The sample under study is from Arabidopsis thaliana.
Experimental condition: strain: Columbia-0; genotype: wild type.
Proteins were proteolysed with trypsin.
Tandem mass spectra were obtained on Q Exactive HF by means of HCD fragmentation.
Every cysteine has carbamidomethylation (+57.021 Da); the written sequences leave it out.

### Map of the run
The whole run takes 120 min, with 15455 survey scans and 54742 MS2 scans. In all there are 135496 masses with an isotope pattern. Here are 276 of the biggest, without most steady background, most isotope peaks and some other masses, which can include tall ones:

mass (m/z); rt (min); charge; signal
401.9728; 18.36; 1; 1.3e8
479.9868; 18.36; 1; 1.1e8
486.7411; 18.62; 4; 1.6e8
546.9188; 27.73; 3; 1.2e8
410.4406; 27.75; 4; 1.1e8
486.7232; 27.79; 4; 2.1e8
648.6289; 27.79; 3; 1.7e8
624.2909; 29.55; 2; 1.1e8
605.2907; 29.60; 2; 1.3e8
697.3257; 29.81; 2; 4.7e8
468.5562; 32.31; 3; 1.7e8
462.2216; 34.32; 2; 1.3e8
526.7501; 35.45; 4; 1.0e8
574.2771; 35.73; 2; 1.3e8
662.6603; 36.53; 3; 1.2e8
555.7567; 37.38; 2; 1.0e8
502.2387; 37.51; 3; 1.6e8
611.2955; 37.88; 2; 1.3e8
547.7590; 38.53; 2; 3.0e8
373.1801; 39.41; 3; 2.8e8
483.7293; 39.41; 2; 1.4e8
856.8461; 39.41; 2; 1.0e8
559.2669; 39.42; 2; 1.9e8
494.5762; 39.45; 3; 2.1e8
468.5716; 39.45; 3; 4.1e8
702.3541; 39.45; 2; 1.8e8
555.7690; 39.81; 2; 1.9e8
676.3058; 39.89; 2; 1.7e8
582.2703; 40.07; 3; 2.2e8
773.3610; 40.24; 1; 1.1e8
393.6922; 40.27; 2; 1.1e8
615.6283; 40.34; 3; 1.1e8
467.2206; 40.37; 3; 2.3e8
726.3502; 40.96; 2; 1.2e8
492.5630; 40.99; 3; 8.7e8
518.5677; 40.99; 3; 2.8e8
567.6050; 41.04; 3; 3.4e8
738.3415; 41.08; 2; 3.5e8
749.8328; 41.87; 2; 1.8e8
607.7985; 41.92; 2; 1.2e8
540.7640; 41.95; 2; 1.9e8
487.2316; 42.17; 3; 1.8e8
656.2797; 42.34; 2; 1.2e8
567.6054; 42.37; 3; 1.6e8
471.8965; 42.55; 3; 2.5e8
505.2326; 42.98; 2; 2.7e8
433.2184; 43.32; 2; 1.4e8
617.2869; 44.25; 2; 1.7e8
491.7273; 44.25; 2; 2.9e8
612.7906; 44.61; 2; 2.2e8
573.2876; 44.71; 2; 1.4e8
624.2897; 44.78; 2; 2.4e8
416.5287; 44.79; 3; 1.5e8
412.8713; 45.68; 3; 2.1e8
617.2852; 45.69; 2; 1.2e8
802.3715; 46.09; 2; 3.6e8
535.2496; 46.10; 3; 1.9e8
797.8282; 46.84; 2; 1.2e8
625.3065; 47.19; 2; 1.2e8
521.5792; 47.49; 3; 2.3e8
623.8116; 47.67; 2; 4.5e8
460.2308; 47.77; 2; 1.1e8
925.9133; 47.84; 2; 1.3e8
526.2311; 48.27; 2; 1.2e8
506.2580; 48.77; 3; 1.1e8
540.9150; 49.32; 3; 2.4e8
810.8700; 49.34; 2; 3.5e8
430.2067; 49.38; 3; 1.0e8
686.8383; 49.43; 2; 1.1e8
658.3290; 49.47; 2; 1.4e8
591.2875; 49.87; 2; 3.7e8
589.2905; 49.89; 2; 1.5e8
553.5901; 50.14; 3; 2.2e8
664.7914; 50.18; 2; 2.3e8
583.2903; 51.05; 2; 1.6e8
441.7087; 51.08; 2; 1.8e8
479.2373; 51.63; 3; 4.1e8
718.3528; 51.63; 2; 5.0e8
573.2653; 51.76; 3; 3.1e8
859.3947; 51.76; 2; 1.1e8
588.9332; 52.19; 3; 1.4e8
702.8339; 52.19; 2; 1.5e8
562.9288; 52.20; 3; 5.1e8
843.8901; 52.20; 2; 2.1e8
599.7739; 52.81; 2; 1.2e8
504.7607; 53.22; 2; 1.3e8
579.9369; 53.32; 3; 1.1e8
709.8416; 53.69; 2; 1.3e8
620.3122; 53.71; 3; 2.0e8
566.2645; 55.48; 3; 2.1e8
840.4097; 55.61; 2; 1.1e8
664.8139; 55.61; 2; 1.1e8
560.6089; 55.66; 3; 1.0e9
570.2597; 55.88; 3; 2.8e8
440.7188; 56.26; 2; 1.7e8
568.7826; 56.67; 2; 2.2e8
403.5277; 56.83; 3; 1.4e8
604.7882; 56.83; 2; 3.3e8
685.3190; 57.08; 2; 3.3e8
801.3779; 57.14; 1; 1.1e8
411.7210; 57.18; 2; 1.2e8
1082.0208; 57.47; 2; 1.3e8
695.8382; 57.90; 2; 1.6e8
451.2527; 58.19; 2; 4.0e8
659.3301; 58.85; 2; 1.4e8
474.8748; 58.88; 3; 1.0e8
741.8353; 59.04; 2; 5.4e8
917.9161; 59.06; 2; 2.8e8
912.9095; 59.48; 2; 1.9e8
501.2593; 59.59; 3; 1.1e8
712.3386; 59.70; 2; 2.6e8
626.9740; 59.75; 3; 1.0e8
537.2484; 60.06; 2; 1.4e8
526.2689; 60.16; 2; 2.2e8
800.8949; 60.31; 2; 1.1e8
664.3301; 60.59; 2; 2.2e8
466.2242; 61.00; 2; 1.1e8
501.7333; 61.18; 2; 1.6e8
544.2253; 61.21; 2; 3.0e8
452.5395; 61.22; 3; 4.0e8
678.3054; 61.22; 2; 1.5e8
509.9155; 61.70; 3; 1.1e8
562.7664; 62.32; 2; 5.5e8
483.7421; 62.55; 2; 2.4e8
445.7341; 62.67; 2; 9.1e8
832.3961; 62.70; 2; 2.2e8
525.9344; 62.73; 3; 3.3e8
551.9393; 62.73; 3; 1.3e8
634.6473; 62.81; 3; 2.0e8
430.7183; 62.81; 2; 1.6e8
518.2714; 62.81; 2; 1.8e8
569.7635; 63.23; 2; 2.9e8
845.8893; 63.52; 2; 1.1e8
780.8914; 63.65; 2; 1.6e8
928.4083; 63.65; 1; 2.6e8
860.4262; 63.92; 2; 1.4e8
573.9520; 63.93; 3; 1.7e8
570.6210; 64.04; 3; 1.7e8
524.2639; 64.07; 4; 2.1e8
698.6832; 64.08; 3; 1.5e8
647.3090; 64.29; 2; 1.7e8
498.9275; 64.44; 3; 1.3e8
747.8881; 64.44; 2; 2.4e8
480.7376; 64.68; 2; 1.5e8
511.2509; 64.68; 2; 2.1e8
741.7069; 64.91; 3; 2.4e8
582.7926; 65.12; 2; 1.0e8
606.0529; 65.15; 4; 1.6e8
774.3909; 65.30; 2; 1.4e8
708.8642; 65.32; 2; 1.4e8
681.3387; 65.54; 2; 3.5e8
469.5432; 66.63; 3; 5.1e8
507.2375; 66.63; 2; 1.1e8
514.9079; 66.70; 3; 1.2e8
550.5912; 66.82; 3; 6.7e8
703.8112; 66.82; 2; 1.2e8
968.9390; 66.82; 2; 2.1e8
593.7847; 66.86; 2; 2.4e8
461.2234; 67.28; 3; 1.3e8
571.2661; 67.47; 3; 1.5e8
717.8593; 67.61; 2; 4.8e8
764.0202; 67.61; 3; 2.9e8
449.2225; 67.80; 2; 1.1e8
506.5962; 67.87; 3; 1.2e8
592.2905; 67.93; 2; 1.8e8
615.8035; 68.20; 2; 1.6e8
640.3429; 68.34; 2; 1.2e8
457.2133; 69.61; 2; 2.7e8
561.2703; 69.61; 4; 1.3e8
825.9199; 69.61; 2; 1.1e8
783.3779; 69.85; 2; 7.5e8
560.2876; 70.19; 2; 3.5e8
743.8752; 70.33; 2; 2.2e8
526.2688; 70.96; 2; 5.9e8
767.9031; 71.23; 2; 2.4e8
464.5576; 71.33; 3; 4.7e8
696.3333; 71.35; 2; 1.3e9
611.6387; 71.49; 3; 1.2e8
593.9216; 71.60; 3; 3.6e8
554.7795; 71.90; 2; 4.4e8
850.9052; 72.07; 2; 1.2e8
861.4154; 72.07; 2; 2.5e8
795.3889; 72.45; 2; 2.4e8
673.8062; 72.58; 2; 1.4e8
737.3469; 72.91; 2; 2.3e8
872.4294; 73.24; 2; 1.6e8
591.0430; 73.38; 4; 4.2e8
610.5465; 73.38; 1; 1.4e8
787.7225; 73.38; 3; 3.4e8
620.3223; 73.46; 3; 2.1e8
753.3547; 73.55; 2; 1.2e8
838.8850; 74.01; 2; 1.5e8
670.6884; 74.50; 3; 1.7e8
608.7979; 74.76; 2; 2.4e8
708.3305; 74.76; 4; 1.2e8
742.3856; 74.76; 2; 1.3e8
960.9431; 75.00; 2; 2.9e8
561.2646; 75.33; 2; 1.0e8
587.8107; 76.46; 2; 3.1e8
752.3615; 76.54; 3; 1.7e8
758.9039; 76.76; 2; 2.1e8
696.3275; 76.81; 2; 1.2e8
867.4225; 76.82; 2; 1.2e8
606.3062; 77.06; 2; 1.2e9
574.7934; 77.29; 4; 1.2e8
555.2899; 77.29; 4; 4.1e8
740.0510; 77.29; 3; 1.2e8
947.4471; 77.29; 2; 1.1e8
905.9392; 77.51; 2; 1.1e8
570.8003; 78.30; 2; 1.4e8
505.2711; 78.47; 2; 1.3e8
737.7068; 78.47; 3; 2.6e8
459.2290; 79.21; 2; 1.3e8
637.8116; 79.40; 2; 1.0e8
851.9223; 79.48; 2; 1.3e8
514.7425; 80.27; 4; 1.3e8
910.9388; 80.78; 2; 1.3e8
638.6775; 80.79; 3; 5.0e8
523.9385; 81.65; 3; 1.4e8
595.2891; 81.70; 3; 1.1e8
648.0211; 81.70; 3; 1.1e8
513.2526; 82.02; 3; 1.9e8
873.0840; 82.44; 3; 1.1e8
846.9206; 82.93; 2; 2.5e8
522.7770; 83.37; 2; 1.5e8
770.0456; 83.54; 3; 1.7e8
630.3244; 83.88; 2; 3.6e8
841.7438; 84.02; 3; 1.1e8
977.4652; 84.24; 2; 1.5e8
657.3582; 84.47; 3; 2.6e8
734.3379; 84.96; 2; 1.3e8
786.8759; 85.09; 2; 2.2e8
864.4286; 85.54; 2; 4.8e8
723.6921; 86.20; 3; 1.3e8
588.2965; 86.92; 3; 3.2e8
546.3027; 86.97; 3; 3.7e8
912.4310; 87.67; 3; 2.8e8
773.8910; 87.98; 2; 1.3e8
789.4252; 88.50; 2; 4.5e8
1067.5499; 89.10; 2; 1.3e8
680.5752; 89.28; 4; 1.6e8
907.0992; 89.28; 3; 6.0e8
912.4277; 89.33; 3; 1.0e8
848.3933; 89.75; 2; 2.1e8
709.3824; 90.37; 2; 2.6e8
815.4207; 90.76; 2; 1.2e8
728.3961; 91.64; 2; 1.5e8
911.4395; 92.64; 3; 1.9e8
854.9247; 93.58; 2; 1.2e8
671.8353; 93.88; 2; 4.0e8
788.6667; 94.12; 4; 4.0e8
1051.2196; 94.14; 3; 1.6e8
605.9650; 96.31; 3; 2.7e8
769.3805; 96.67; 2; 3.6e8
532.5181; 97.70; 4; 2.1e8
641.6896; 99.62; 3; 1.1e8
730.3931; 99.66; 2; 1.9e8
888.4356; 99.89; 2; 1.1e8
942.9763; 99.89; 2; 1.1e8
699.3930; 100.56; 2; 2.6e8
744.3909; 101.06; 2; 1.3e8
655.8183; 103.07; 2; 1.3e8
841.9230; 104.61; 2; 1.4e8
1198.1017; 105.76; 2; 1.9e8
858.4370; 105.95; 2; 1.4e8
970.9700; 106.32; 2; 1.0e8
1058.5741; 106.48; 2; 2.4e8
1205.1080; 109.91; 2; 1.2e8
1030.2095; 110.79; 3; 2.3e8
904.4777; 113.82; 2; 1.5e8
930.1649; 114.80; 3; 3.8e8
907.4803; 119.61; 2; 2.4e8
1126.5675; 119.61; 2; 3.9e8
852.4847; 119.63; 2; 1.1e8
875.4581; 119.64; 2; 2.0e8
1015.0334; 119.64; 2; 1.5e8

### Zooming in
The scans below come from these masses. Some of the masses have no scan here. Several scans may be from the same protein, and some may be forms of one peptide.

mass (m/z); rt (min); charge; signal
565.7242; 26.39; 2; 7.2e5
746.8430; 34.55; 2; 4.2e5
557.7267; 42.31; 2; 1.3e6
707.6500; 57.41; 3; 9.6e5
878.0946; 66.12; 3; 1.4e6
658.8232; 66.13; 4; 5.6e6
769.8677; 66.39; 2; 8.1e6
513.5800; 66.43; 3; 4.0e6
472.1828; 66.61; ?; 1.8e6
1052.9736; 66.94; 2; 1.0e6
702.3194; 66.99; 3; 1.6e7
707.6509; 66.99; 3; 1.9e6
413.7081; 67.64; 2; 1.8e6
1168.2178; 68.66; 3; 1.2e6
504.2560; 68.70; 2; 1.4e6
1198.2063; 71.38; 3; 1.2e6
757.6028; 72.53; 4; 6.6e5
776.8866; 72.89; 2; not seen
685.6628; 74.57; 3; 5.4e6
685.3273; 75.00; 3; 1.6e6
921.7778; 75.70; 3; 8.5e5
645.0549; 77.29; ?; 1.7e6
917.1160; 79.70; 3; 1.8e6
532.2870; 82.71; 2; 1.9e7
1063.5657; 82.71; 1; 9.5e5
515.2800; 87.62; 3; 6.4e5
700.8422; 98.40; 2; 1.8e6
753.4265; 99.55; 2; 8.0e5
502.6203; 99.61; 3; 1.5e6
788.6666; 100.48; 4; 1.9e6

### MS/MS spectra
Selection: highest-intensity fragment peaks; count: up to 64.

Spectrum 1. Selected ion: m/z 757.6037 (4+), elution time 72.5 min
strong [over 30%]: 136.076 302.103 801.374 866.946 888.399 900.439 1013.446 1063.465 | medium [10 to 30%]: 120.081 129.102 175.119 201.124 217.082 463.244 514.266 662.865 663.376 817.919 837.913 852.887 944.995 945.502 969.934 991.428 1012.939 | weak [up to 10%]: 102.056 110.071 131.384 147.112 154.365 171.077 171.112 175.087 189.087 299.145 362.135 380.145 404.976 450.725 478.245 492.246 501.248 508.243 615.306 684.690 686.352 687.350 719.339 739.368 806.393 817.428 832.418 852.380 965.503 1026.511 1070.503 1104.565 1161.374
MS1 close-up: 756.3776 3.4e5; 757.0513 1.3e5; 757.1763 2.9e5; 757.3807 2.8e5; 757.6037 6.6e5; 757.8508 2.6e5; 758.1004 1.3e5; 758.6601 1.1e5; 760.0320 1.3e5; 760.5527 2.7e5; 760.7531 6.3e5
Call: RVEETADVTSYASNHNLFSYYDCRK isolated at M+2, probability 80%; RVEETADVTSYASN[Deamidated]HNLFSYYDCRK isolated at M+1, probability 5%
Deamidation and a 13C precursor both add about 1 Da.
Marked peaks (first sequence): b7 at 801.374; immonium Y at 136.076; y16++ isotope at 1013.446; b8 at 900.439; y17++ at 1063.465; y3 at 463.244; y1-H2O at 129.102; y7 at 991.428; y16++ at 1012.939; b2-NH3++ at 120.081; y13++ isotope at 852.887; int VT at 201.124; b4 at 514.266; b8++ at 450.725; b9-H2O++ at 492.246; y13++ at 852.380; immonium H at 110.071; b5 at 615.306; immonium E at 102.056; b10-H2O at 1070.503; b9++ at 501.248; b6 isotope at 687.350; y1 at 147.112; int TS-H2O at 171.077; b6 at 686.352; int TS at 189.087

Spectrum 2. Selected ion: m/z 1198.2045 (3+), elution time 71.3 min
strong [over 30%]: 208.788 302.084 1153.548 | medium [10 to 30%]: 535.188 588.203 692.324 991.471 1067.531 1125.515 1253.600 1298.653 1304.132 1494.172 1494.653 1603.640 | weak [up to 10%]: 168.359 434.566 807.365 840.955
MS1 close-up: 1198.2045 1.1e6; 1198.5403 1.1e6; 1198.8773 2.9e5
Call: EASGNM[Oxidation]ESYTSIGDTEQGTYRPPIALDGEGNTSK isolated at M+1, probability 55%
Marked peaks: y22++ at 1153.548; y20++ at 1067.531; y7 at 692.324; y13 at 1298.653; y24++ at 1253.600; b6-H2O at 588.203; y25++ at 1304.132; y10 at 991.471

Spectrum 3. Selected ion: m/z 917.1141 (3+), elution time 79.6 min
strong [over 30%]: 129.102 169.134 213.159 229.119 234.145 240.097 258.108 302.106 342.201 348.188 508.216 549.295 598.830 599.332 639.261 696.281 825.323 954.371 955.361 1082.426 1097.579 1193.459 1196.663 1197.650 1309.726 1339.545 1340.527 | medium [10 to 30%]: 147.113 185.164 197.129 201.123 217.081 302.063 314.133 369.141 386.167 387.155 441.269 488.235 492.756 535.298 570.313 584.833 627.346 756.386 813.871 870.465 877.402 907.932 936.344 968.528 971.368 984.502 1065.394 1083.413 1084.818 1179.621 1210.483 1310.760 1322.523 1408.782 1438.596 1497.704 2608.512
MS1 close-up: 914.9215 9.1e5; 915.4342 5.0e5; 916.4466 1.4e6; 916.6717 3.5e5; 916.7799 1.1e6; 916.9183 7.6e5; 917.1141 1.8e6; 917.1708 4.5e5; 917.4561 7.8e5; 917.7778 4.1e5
Call: IDIVEKGDNLVLVEQQEEGMCNSK isolated at M+2, probability 99%
Marked peaks: y6 at 696.281; y4 at 508.216; y7 at 825.323; y8 at 954.371; b11 at 1196.663; y11 at 1339.545; b10 at 1097.579; b10++ at 549.295; y3 at 348.188; int EQ-H2O at 240.097; y10-NH3 at 1193.459; b12 at 1309.726; y9 at 1082.426; b2 at 229.119; b11++ isotope at 599.332; b3 at 342.201; b11++ at 598.830; y1-H2O at 129.102; int EQ at 258.108; y5 at 639.261; y2 at 234.145; int IV at 213.159; y9-NH3 at 1065.394; b9 at 984.502; y12 at 1438.596; int IV-CO at 185.164; a2 at 201.123; y10 at 1210.483; int EQQ at 386.167; y1 at 147.113; b8 at 870.465; b4 at 441.269; b9++ at 492.756; b5 at 570.313; b11-NH3 at 1179.621; y8-H2O at 936.344

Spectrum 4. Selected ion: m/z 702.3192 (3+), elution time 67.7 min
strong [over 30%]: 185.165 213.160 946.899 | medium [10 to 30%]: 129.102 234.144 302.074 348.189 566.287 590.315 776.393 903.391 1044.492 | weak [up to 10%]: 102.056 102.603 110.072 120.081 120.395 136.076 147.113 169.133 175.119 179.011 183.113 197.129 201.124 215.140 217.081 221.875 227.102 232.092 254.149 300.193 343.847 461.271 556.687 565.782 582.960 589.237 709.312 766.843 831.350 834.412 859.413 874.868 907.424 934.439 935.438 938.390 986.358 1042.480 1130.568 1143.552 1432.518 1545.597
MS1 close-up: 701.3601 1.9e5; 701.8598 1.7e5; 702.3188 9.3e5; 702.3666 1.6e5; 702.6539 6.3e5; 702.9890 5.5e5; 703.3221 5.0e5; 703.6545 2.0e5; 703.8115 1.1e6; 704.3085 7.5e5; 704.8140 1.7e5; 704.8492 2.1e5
Call: IVSGSEDNCVHMWELNSK, probability 99%
Marked peaks: a2 at 185.165; y16++ at 946.899; b2 at 213.160; y1-H2O at 129.102; y8 at 1044.492; y3 at 348.189; y2 at 234.144; y15++ at 903.391; y5 at 590.315; y6 at 776.393; y7 at 907.424; y1 at 147.113; y4 at 461.271; immonium H at 110.072; y14++ at 874.868; int SGS at 232.092; y16-NH3++ at 938.390; immonium E at 102.056; y13++ at 831.350; y12++ at 766.843; y9 at 1143.552; int SE at 217.081; b3 at 300.193; y11++ at 709.312

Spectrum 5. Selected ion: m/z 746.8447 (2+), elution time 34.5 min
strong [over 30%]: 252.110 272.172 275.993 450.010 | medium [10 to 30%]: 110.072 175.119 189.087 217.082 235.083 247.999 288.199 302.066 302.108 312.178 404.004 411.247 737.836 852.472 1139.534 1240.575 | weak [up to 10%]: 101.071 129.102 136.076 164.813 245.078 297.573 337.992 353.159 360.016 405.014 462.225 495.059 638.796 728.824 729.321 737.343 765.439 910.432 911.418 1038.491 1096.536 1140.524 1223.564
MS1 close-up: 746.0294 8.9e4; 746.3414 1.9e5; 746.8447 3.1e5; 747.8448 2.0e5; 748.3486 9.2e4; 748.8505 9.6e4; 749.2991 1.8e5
Call: NHTTQSEYENLR isolated at M+1, probability 99%
Marked peaks: b2 at 252.110; y10 at 1240.575; precursor-NH3++ at 737.836; b2-NH3 at 235.083; y1 at 175.119; y9 at 1139.534; y2 at 288.199; immonium H at 110.072; y7 at 910.432; y8 at 1038.491; precursor-H2O++ at 737.343; y10-NH3 at 1223.564; b3 at 353.159; immonium Y at 136.076; immonium Q at 101.071

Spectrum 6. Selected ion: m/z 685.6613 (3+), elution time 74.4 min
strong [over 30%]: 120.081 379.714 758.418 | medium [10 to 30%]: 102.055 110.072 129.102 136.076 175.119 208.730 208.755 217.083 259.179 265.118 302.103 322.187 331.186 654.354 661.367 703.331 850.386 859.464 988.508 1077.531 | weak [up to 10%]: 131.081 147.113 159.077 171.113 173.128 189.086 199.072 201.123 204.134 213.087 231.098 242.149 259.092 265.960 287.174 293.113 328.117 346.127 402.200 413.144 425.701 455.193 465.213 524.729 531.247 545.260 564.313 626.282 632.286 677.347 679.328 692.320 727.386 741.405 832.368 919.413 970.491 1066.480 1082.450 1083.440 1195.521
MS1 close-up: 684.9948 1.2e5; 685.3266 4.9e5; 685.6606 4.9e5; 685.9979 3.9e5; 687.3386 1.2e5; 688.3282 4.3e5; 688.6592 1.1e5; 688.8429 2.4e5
Call: SAKDETAFSEETPPLEFR isolated at M+1, probability 99%
Marked peaks: y6 at 758.418; y6++ at 379.714; immonium F at 120.081; y5 at 661.367; y7 at 859.464; b7 at 703.331; b8 at 850.386; y2 at 322.187; immonium E at 102.055; int SE at 217.083; y5++ at 331.186; y8 at 988.508; y1 at 175.119; a3 at 259.179; b2 at 159.077; int DET at 346.127; b5 at 531.247; int ET-H2O at 213.087; int EE at 259.092; int ET at 231.098; b9-H2O at 919.413; b10-H2O++ at 524.729; b4 at 402.200; precursor-H2O+++ at 679.328; b6 at 632.286; b8++ at 425.701; int SE-H2O at 199.072; y6-NH3 at 741.405; int SE-CO at 189.086; b3 at 287.174; y8-H2O at 970.491; b8-H2O at 832.368; b10 at 1066.480; b11 at 1195.521; y4 at 564.313; a2 at 131.081

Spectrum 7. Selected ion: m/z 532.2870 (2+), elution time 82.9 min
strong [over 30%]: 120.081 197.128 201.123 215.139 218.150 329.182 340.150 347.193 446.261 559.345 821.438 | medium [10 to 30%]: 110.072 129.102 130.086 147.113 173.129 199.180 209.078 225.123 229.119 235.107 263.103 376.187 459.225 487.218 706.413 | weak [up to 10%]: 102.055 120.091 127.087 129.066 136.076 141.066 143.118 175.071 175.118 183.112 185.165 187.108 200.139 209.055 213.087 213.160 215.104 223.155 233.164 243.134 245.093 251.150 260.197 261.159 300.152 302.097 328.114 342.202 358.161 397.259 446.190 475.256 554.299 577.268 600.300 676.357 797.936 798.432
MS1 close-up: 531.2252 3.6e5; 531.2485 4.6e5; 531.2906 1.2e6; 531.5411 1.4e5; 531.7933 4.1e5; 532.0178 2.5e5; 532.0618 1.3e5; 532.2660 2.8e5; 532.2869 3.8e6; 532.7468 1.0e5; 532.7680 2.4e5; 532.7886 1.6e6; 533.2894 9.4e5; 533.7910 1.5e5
Call: ELDFLVEAK, probability 99%
Marked peaks: immonium F at 120.081; y5 at 559.345; a2 at 215.139; y4 at 446.261; y2 at 218.150; y7 at 821.438; y3 at 347.193; y3-H2O at 329.182; y2-NH3 at 201.123; b3-H2O at 340.150; y6 at 706.413; b2-H2O at 225.123; b4-H2O at 487.218; int DF-CO at 235.107; y1-H2O at 129.102; y1 at 147.113; int DF at 263.103; int LDF at 376.187; int LD at 229.119; y1-NH3 at 130.086; b2 at 243.134; a1 at 102.055; int LV at 213.160; int LVE at 342.202; int LV-CO at 185.165; int DFLV at 475.256; b5-H2O at 600.300; y2-H2O at 200.139; int FL at 261.159; int FL-CO at 233.164; b3 at 358.161

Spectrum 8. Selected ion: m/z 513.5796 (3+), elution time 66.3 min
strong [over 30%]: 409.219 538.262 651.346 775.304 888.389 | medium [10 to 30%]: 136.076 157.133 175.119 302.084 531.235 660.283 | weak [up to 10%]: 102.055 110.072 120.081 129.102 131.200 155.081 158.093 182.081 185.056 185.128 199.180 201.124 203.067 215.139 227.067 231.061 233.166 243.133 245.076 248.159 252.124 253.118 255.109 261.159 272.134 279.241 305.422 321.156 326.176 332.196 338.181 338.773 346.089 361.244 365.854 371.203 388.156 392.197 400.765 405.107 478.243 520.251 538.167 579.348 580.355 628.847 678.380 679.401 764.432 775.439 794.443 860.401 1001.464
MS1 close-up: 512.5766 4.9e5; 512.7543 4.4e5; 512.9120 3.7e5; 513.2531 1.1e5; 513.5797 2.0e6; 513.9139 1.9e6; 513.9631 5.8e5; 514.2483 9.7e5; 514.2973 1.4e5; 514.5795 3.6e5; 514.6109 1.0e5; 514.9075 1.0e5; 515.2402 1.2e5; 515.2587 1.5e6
Call: DRVCEDIIEAYR, probability 99%
Marked peaks: b6 at 775.304; y4 at 538.262; y5 at 651.346; b7 at 888.389; y3 at 409.219; y1 at 175.119; b4 at 531.235; immonium Y at 136.076; b5 at 660.283; y4-H2O at 520.251; y2 at 338.181; y2-NH3 at 321.156; b3 at 371.203; int IE at 243.133; y5++ at 326.176; int IE-CO at 215.139; b6++ at 388.156; int ED at 245.076; b2 at 272.134; int CED at 405.107; y3-NH3 at 392.197; y6 at 764.432; b8 at 1001.464; y1-NH3 at 158.093; int ED-H2O at 227.067; b2-NH3 at 255.109; immonium E at 102.055

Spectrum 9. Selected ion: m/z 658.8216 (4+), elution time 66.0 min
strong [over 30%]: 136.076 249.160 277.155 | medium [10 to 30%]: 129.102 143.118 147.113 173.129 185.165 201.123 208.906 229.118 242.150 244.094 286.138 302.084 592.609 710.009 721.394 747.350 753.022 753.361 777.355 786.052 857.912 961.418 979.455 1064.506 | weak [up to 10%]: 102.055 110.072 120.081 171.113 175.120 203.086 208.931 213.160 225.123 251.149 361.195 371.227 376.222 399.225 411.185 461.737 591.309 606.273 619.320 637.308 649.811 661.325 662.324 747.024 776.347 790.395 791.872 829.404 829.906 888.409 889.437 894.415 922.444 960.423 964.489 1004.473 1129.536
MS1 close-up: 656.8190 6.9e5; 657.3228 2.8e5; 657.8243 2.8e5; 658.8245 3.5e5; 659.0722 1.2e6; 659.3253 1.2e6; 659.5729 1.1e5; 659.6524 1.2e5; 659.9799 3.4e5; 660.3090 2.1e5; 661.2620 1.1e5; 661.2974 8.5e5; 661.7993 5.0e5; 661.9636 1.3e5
Call: YLVEGINEGPHADCIDKPSYNLK, probability 90%
Marked peaks: a2 at 249.160; immonium Y at 136.076; b2 at 277.155; y17++ at 979.455; int VE at 229.118; y1-H2O at 129.102; int VE-CO at 201.123; y6 at 721.394; int VEG at 286.138; y20+++ isotope at 753.361; y1 at 147.113; y15++ at 857.912; y19++ at 1064.506; int LV-CO at 185.165; y21+++ at 786.052; y19+++ at 710.009; int GI-CO at 143.118; int NE at 244.094; y20+++ at 753.022; int GI at 171.113; int LVEG at 399.225; immonium H at 110.072; y14++ isotope at 829.906; b3 at 376.222; y16++ at 922.444; immonium E at 102.055; y6++ at 361.195; y10++ at 619.320; int LV at 213.160; y14++ at 829.404

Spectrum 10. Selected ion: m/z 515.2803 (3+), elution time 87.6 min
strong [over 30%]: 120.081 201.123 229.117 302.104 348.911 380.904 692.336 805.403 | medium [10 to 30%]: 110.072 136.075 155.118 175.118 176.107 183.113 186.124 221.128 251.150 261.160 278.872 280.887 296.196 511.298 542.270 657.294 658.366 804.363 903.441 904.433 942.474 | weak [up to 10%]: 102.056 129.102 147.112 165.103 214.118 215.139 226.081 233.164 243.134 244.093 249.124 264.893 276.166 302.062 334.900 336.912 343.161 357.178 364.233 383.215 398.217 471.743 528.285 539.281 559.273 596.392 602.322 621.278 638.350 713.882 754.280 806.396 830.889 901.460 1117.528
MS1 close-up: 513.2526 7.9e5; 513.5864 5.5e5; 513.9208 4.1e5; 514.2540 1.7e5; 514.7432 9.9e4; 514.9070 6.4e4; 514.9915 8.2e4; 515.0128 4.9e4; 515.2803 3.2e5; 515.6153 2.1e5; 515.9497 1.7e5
Call: VELFLHLPQYER, probability 75%
Marked peaks: immonium F at 120.081; y5 at 692.336; a2 at 201.123; b2 at 229.117; immonium H at 110.072; y1 at 175.118; immonium Y at 136.075; int LH at 251.150; int LFLH at 511.298; y7 at 942.474; int LF at 261.160; y10++ at 658.366; int LF-CO at 233.164; int EL at 243.134; y7++ at 471.743; int EL-CO at 215.139; y8++ at 528.285; y11-H2O++ at 713.882; immonium E at 102.056; int FLH at 398.217; int LHL at 364.233

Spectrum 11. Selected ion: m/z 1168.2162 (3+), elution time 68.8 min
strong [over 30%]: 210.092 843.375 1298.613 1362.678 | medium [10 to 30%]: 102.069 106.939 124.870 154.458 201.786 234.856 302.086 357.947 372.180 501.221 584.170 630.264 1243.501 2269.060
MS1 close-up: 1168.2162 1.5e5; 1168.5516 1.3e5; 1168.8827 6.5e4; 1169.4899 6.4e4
Call: no confident match

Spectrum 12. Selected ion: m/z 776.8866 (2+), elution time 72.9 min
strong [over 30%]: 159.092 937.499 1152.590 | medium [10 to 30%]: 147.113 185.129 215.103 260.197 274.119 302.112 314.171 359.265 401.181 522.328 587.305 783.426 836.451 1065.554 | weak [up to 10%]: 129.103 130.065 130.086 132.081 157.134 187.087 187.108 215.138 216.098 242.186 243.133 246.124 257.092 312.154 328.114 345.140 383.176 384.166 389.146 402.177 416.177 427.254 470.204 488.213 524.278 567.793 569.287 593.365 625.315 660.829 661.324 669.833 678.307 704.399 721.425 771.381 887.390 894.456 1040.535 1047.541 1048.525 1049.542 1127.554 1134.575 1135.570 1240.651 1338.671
Call: VDWSQTDQAYVLK, probability 99%
Marked peaks: immonium W at 159.092; y10 at 1152.590; y8 at 937.499; y2 at 260.197; y9 at 1065.554; y3 at 359.265; y1 at 147.113; y7 at 836.451; int DW at 302.112; int WS at 274.119; y4 at 522.328; b3 at 401.181; b2 at 215.103; y9-NH3 at 1048.525; y6 at 721.425; y1-NH3 at 130.086; b4 at 488.213; y5 at 593.365; y1-H2O at 129.103; a2 at 187.108; y10-NH3 at 1135.570; int SQ at 216.098; y11-NH3++ at 661.324; y11++ at 669.833; y10-H2O++ at 567.793; b4-H2O at 470.204; int QTD at 345.140; y10-H2O at 1134.575; y11 at 1338.671; int WSQ at 402.177; y9-H2O at 1047.541; y9-H2O++ at 524.278; y6-NH3 at 704.399; y11-H2O++ at 660.829; y2-H2O at 242.186; int TDQA at 416.177; b3-H2O at 383.176; int DWS at 389.146; int WS-CO at 246.124; int WSQ-H2O at 384.166

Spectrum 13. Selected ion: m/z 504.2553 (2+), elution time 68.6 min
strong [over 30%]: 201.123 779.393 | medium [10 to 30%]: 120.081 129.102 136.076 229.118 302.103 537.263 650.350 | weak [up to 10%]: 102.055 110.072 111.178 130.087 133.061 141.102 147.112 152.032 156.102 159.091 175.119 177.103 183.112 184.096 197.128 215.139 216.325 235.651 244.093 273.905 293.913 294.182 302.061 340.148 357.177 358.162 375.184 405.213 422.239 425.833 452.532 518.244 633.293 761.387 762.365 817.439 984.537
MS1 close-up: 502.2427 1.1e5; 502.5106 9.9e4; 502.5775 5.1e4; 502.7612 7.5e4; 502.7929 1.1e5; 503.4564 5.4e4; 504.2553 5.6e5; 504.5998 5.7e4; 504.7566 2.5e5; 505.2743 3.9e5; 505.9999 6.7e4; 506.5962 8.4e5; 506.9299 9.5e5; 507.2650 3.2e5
Call: DIEIDQFK, probability 99%
Marked peaks: a2 at 201.123; y6 at 779.393; b2 at 229.118; y5 at 650.350; immonium F at 120.081; y4 at 537.263; y1-H2O at 129.102; y2 at 294.182; y3 at 422.239; y1 at 147.112; y3-NH3 at 405.213; y1-NH3 at 130.087; int DQ at 244.093; y6-H2O at 761.387; b3 at 358.162; int IDQ at 357.177; b3-H2O at 340.148; y6-NH3 at 762.365; immonium E at 102.055

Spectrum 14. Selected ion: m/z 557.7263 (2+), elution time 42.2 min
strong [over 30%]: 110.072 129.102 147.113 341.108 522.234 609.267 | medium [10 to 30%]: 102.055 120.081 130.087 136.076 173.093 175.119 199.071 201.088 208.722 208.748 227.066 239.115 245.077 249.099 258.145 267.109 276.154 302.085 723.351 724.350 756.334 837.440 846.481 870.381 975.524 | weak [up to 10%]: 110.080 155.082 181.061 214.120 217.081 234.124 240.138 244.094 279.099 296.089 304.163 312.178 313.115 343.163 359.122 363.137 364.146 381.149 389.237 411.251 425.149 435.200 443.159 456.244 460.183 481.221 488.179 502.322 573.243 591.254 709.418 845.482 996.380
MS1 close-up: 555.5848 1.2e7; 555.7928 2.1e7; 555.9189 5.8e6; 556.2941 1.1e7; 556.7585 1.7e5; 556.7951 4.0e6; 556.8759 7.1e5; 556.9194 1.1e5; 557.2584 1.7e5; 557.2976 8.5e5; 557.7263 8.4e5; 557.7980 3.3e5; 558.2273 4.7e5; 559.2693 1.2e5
Call: EDNFSSMER, probability 99%
Marked peaks: y5 at 609.267; y4 at 522.234; b3-H2O at 341.108; immonium F at 120.081; a1 at 102.055; y6 at 756.334; y1 at 175.119; b2-H2O at 227.066; y7 at 870.381; b2 at 245.077; b3 at 359.122; y3 at 435.200; y5-H2O at 591.254; y2 at 304.163; a2 at 217.081; b4-H2O at 488.179

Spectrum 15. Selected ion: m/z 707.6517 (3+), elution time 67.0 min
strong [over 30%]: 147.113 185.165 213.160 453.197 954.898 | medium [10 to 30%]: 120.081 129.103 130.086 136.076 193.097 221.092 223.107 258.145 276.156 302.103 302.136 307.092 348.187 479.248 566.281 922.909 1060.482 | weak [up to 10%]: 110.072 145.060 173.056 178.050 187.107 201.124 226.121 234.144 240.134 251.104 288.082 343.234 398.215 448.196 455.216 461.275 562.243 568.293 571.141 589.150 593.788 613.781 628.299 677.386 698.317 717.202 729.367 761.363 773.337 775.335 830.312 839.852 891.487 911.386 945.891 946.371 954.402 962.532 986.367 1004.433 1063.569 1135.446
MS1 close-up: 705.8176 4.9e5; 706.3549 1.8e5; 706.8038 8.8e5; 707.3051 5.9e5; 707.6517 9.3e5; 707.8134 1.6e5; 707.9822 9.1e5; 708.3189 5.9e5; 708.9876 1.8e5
Against scan 4, the neutral mass is about 16.00 Da heavier. The peaks in common include scan 4's b2, y1, y2, y3 and y4. Shifted by that mass, divided by the ion's charge: scan 4's y8 to 1060.482, y15++ to 911.386, y16++ to 954.898.
Call: IVSGSEDNCVHM[Oxidation]WELNSK, probability 90%
Marked peaks: a2 at 185.165; y16++ at 954.898; b2 at 213.160; y1 at 147.113; y1-H2O at 129.103; y1-NH3 at 130.086; y3 at 348.187; y8 at 1060.482; y16-H2O++ at 945.891; y4 at 461.275; y2 at 234.144; y15++ at 911.386; int SG at 145.060; y16-NH3++ at 946.371; int VS at 187.107; y17++ at 1004.433; immonium H at 110.072

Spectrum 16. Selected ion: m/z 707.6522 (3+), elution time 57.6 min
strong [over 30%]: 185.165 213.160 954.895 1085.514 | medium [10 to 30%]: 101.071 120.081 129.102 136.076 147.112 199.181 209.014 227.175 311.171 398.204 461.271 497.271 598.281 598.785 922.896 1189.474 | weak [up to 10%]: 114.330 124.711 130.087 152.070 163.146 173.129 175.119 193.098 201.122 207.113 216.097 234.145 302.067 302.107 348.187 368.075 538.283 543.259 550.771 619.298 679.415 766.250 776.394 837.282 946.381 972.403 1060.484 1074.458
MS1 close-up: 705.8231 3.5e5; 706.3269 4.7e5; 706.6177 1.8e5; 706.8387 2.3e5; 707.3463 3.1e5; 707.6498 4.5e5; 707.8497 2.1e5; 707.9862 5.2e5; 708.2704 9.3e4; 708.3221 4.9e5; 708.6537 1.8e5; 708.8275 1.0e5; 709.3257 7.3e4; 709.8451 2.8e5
The same precursor as scan 15, but 9 min earlier. Shared peaks include scan 15's b2, y1, y2, y3, y4, y8 and y16++.
Call: IVSGSEDNCVHM[Oxidation]WELNSK, probability 90%
Marked peaks: a2 at 185.165; y16++ at 954.895; b2 at 213.160; y1-H2O at 129.102; y16-CH4SO++ at 922.896; y1 at 147.112; y4 at 461.271; y1-NH3 at 130.087; y8 at 1060.484; y3 at 348.187; int WELN at 543.259; y2 at 234.145; y16-NH3++ at 946.381; y6 at 776.394

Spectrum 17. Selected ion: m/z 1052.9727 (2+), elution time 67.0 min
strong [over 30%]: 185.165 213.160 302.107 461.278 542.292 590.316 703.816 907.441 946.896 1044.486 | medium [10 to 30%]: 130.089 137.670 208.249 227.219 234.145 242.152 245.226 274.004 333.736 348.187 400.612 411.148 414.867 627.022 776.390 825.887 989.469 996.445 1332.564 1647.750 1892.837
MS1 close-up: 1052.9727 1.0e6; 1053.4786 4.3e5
The same neutral mass as scan 4, in a different charge state. Recurring here: that scan's y2, y3, y4, y5, y6, y7, y8 and y16++.
Call: IVSGSEDNCVHMWELNSK, probability 99%
Marked peaks: y8 at 1044.486; y16++ at 946.896; y7 at 907.441; y4 at 461.278; y5 at 590.316; a2 at 185.165; b2 at 213.160; y6 at 776.390; y17++ at 996.445; y3 at 348.187; y2 at 234.145

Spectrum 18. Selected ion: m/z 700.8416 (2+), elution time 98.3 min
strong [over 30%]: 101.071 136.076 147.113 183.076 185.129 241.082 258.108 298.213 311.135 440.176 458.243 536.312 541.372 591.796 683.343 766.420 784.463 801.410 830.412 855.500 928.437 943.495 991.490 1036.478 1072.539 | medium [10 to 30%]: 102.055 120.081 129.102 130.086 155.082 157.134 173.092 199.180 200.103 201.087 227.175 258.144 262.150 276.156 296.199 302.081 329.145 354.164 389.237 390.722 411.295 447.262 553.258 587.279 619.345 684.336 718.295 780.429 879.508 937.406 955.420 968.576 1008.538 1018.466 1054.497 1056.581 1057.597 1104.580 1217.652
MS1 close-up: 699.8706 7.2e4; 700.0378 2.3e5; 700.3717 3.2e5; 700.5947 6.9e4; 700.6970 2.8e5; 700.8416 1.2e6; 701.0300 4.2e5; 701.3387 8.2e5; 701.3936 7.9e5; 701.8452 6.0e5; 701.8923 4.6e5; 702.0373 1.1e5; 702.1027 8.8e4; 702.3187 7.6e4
Call: EAQELFM[Oxidation]FLEK, probability 99%
Marked peaks: y6 at 830.412; b3-H2O at 311.135; b4-H2O at 440.176; y7 at 943.495; y8 at 1072.539; immonium Q at 101.071; int QE at 258.108; y5 at 683.343; y9-H2O++ at 591.796; b2-H2O at 183.076; y4 at 536.312; y1 at 147.113; immonium F at 120.081; y2 at 276.156; a2 at 173.092; int AQ at 200.103; b3 at 329.145; y2-H2O at 258.144; y8-CH4SO at 1008.538; y1-H2O at 129.102; y3 at 389.237; b5-H2O at 553.258; y1-NH3 at 130.086; y5-CH4SO at 619.345; a1 at 102.055; b2 at 201.087

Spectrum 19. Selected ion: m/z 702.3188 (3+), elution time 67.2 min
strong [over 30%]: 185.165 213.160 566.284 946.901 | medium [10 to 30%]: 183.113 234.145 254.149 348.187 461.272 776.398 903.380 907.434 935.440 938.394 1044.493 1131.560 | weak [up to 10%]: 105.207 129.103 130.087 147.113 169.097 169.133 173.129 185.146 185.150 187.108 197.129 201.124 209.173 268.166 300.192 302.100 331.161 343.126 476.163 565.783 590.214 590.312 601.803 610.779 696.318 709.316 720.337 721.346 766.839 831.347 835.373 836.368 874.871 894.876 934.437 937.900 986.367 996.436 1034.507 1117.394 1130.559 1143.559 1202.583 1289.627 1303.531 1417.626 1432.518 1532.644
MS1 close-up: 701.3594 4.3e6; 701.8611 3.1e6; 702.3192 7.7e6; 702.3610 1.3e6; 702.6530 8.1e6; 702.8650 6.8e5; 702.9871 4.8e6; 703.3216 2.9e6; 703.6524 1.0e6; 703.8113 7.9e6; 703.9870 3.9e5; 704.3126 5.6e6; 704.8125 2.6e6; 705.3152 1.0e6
Same precursor as scan 4. The peaks in common include scan 4's y8, y9, y11++, y12++, y13++, y14++, y15++ and y16++.
Call: IVSGSEDNCVHMWELNSK, probability 99%
Marked peaks: a2 at 185.165; y16++ at 946.901; b2 at 213.160; y8 at 1044.493; y4 at 461.272; y3 at 348.187; y6 at 776.398; y7 at 907.434; y15++ at 903.380; y2 at 234.145; y16-NH3++ at 938.394; y5 at 590.312; y17++ at 996.436; y14++ at 874.871; y11++ at 709.316; y12++ at 766.839; y16-H2O++ at 937.900; y1 at 147.113; y13++ at 831.347; y1-H2O at 129.103; y9 at 1143.559; int VS at 187.108; y3-NH3 at 331.161; b3 at 300.192; y1-NH3 at 130.087; int VS-H2O at 169.097; y11 at 1417.626; y15-NH3++ at 894.876; y12 at 1532.644; precursor-H2O+++ at 696.318

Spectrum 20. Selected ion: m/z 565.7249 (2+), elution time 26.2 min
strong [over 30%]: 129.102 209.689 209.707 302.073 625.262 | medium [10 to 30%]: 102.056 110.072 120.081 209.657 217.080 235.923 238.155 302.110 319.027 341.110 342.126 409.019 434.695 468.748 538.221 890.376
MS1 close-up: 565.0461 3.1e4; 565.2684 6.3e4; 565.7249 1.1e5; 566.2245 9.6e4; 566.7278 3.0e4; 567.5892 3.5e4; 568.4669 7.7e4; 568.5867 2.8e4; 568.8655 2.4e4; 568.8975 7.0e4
Call: EDNFSSM[Oxidation]ER, probability 90%
Marked peaks: y5 at 625.262; b3-H2O at 341.110; immonium F at 120.081; a1 at 102.056; y4 at 538.221; a2 at 217.080

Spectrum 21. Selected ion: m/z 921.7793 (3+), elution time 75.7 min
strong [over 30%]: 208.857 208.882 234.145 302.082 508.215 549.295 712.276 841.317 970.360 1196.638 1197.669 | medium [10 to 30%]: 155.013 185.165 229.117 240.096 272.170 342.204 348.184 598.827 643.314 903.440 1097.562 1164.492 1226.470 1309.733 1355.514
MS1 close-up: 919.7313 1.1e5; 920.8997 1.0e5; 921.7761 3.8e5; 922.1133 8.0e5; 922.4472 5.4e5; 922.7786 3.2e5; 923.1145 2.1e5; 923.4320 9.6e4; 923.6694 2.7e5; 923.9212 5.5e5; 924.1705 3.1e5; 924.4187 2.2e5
Call: IDIVEKGDNLVLVEQQEEGM[Oxidation]CNSK, probability 99%
Marked peaks: y6 at 712.276; y7 at 841.317; b11 at 1196.638; y4 at 508.215; y8 at 970.360; b10++ at 549.295; y2 at 234.145; b11++ at 598.827; y10 at 1226.470; b2 at 229.117; b10 at 1097.562; y3 at 348.184; b3 at 342.204; b12 at 1309.733; y11 at 1355.514

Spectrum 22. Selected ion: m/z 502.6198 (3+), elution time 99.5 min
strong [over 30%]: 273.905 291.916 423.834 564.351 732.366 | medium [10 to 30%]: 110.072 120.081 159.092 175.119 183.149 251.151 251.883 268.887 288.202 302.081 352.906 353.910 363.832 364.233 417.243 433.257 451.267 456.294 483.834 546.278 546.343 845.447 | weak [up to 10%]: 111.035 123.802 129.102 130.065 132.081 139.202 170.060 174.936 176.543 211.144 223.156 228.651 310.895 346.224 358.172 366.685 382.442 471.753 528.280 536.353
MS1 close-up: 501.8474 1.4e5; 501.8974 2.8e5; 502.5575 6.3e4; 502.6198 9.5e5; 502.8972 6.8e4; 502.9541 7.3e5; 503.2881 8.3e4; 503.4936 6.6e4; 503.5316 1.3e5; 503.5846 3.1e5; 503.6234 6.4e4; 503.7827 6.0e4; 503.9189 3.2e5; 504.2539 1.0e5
Call: HLISIPIWEELR, probability 99%
Marked peaks: y5 at 732.366; b5 at 564.351; immonium W at 159.092; b5-H2O at 546.343; b2 at 251.151; y2 at 288.202; b4-H2O at 433.257; int IP-CO at 183.149; y4 at 546.278; y3 at 417.243; b4 at 451.267; y6 at 845.447; y1 at 175.119; immonium H at 110.072; b3 at 364.233; a5 at 536.353; int IP at 211.144; b3-H2O at 346.224; a2 at 223.156; y5-NH3++ at 358.172; y7++ at 471.753; y5++ at 366.685; y4-H2O at 528.280

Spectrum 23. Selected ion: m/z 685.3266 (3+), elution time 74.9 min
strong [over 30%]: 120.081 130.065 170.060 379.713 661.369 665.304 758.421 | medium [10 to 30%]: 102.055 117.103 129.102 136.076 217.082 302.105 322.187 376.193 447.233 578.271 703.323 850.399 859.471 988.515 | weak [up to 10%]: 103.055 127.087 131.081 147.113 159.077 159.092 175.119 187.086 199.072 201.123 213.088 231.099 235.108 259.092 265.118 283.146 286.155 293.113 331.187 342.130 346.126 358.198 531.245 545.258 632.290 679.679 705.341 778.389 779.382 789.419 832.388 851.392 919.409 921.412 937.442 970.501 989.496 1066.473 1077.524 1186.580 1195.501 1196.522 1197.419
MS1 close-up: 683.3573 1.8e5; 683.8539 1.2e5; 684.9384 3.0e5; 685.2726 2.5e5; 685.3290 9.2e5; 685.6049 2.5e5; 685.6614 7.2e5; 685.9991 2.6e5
Call: SAKDETAFSEETPPLEFR, probability 99%
Marked peaks: y6 at 758.421; y6++ at 379.713; immonium F at 120.081; y5 at 661.369; y7 at 859.471; b7 at 703.323; y2 at 322.187; int SE at 217.082; y8 at 988.515; b8 at 850.399; immonium E at 102.055; int DET at 346.126; y5++ at 331.187; y1 at 175.119; b10 at 1066.473; b9-H2O at 919.409; int ET-H2O at 213.088; b6 at 632.290; int EE at 259.092; y8-H2O at 970.501; b2 at 159.077; int FS at 235.108; int SE-H2O at 199.072; b5 at 531.245; b8-H2O at 832.388; a2 at 131.081; b9 at 937.442; int ET at 231.099; b11 at 1195.501; y10-H2O at 1186.580

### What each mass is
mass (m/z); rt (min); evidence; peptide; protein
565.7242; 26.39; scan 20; EDNFSSM[Oxidation]ER; SCD1
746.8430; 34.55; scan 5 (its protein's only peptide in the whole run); NHTTQSEYENLR isolated at M+1; ACBP1 (rests on one peptide)
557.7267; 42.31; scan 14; EDNFSSMER; SCD1
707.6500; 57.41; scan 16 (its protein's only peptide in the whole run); IVSGSEDNCVHM[Oxidation]WELNSK; non-specific serine/threonine protein kinase (A0A7G2EWH7) (rests on one peptide)
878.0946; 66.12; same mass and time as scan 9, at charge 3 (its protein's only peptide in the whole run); YLVEGINEGPHADCIDKPSYNLK; SIN2 (rests on one peptide)
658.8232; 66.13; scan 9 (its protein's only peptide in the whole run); YLVEGINEGPHADCIDKPSYNLK; SIN2 (rests on one peptide)
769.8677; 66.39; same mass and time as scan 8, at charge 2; DRVCEDIIEAYR; SCD1
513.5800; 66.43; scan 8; DRVCEDIIEAYR; SCD1
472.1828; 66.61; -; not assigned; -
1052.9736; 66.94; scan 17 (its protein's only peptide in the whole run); IVSGSEDNCVHMWELNSK; non-specific serine/threonine protein kinase (A0A7G2EWH7) (rests on one peptide)
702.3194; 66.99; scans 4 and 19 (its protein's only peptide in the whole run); IVSGSEDNCVHMWELNSK; non-specific serine/threonine protein kinase (A0A7G2EWH7) (rests on one peptide)
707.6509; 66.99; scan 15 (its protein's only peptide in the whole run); IVSGSEDNCVHM[Oxidation]WELNSK; non-specific serine/threonine protein kinase (A0A7G2EWH7) (rests on one peptide)
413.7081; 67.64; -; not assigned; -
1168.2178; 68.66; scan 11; not assigned; -
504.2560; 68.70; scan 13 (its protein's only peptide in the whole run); DIEIDQFK; TBL24 (rests on one peptide)
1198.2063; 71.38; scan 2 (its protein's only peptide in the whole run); EASGNM[Oxidation]ESYTSIGDTEQGTYRPPIALDGEGNTSK isolated at M+1 (uncertain); F20B24.10 (Q9SGY3), if the peptide is right (rests on one peptide)
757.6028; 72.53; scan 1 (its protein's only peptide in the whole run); RVEETADVTSYASNHNLFSYYDCRK isolated at M+2 (uncertain); Uncharacterized protein (A0A178V5H4) (rests on one peptide)
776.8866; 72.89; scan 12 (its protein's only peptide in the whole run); VDWSQTDQAYVLK; HSP21.7 (rests on one peptide)
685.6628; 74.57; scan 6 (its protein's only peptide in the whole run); SAKDETAFSEETPPLEFR isolated at M+1; Uncharacterized protein (A0A178V5H4) (rests on one peptide)
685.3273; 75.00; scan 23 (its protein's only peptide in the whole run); SAKDETAFSEETPPLEFR; Uncharacterized protein (A0A178V5H4) (rests on one peptide)
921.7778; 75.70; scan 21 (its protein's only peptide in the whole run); IDIVEKGDNLVLVEQQEEGM[Oxidation]CNSK; Saposin B-type domain-containing protein (A0A5S9XX06) (rests on one peptide)
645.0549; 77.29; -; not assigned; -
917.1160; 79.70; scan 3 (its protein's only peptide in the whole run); IDIVEKGDNLVLVEQQEEGMCNSK isolated at M+2; Saposin B-type domain-containing protein (A0A5S9XX06) (rests on one peptide)
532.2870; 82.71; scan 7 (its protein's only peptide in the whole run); ELDFLVEAK; At2g40090 (rests on one peptide)
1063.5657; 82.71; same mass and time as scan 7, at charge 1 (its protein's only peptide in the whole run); ELDFLVEAK; At2g40090 (rests on one peptide)
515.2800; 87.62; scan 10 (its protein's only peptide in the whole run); VELFLHLPQYER (uncertain); F27K7.2, if the peptide is right (rests on one peptide)
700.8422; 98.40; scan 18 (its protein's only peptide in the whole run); EAQELFM[Oxidation]FLEK; GSTU4 (rests on one peptide)
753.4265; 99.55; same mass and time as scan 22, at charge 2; HLISIPIWEELR; SCD1
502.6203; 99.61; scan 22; HLISIPIWEELR; SCD1
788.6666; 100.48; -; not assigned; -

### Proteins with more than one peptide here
- Scans 1, 6 and 23: 2 peptides of Uncharacterized protein (At4g37440, A0A178V5H4). These scans cover residues 213-237 and 257-274 of its 471 residues.
- Scans 8, 14, 20 and 22: 3 peptides of DENN domain and WD repeat-containing protein SCD1 (SCD1, Q8RXA7). These scans cover residues 105-116, 529-537 and 662-673 of its 1187 residues.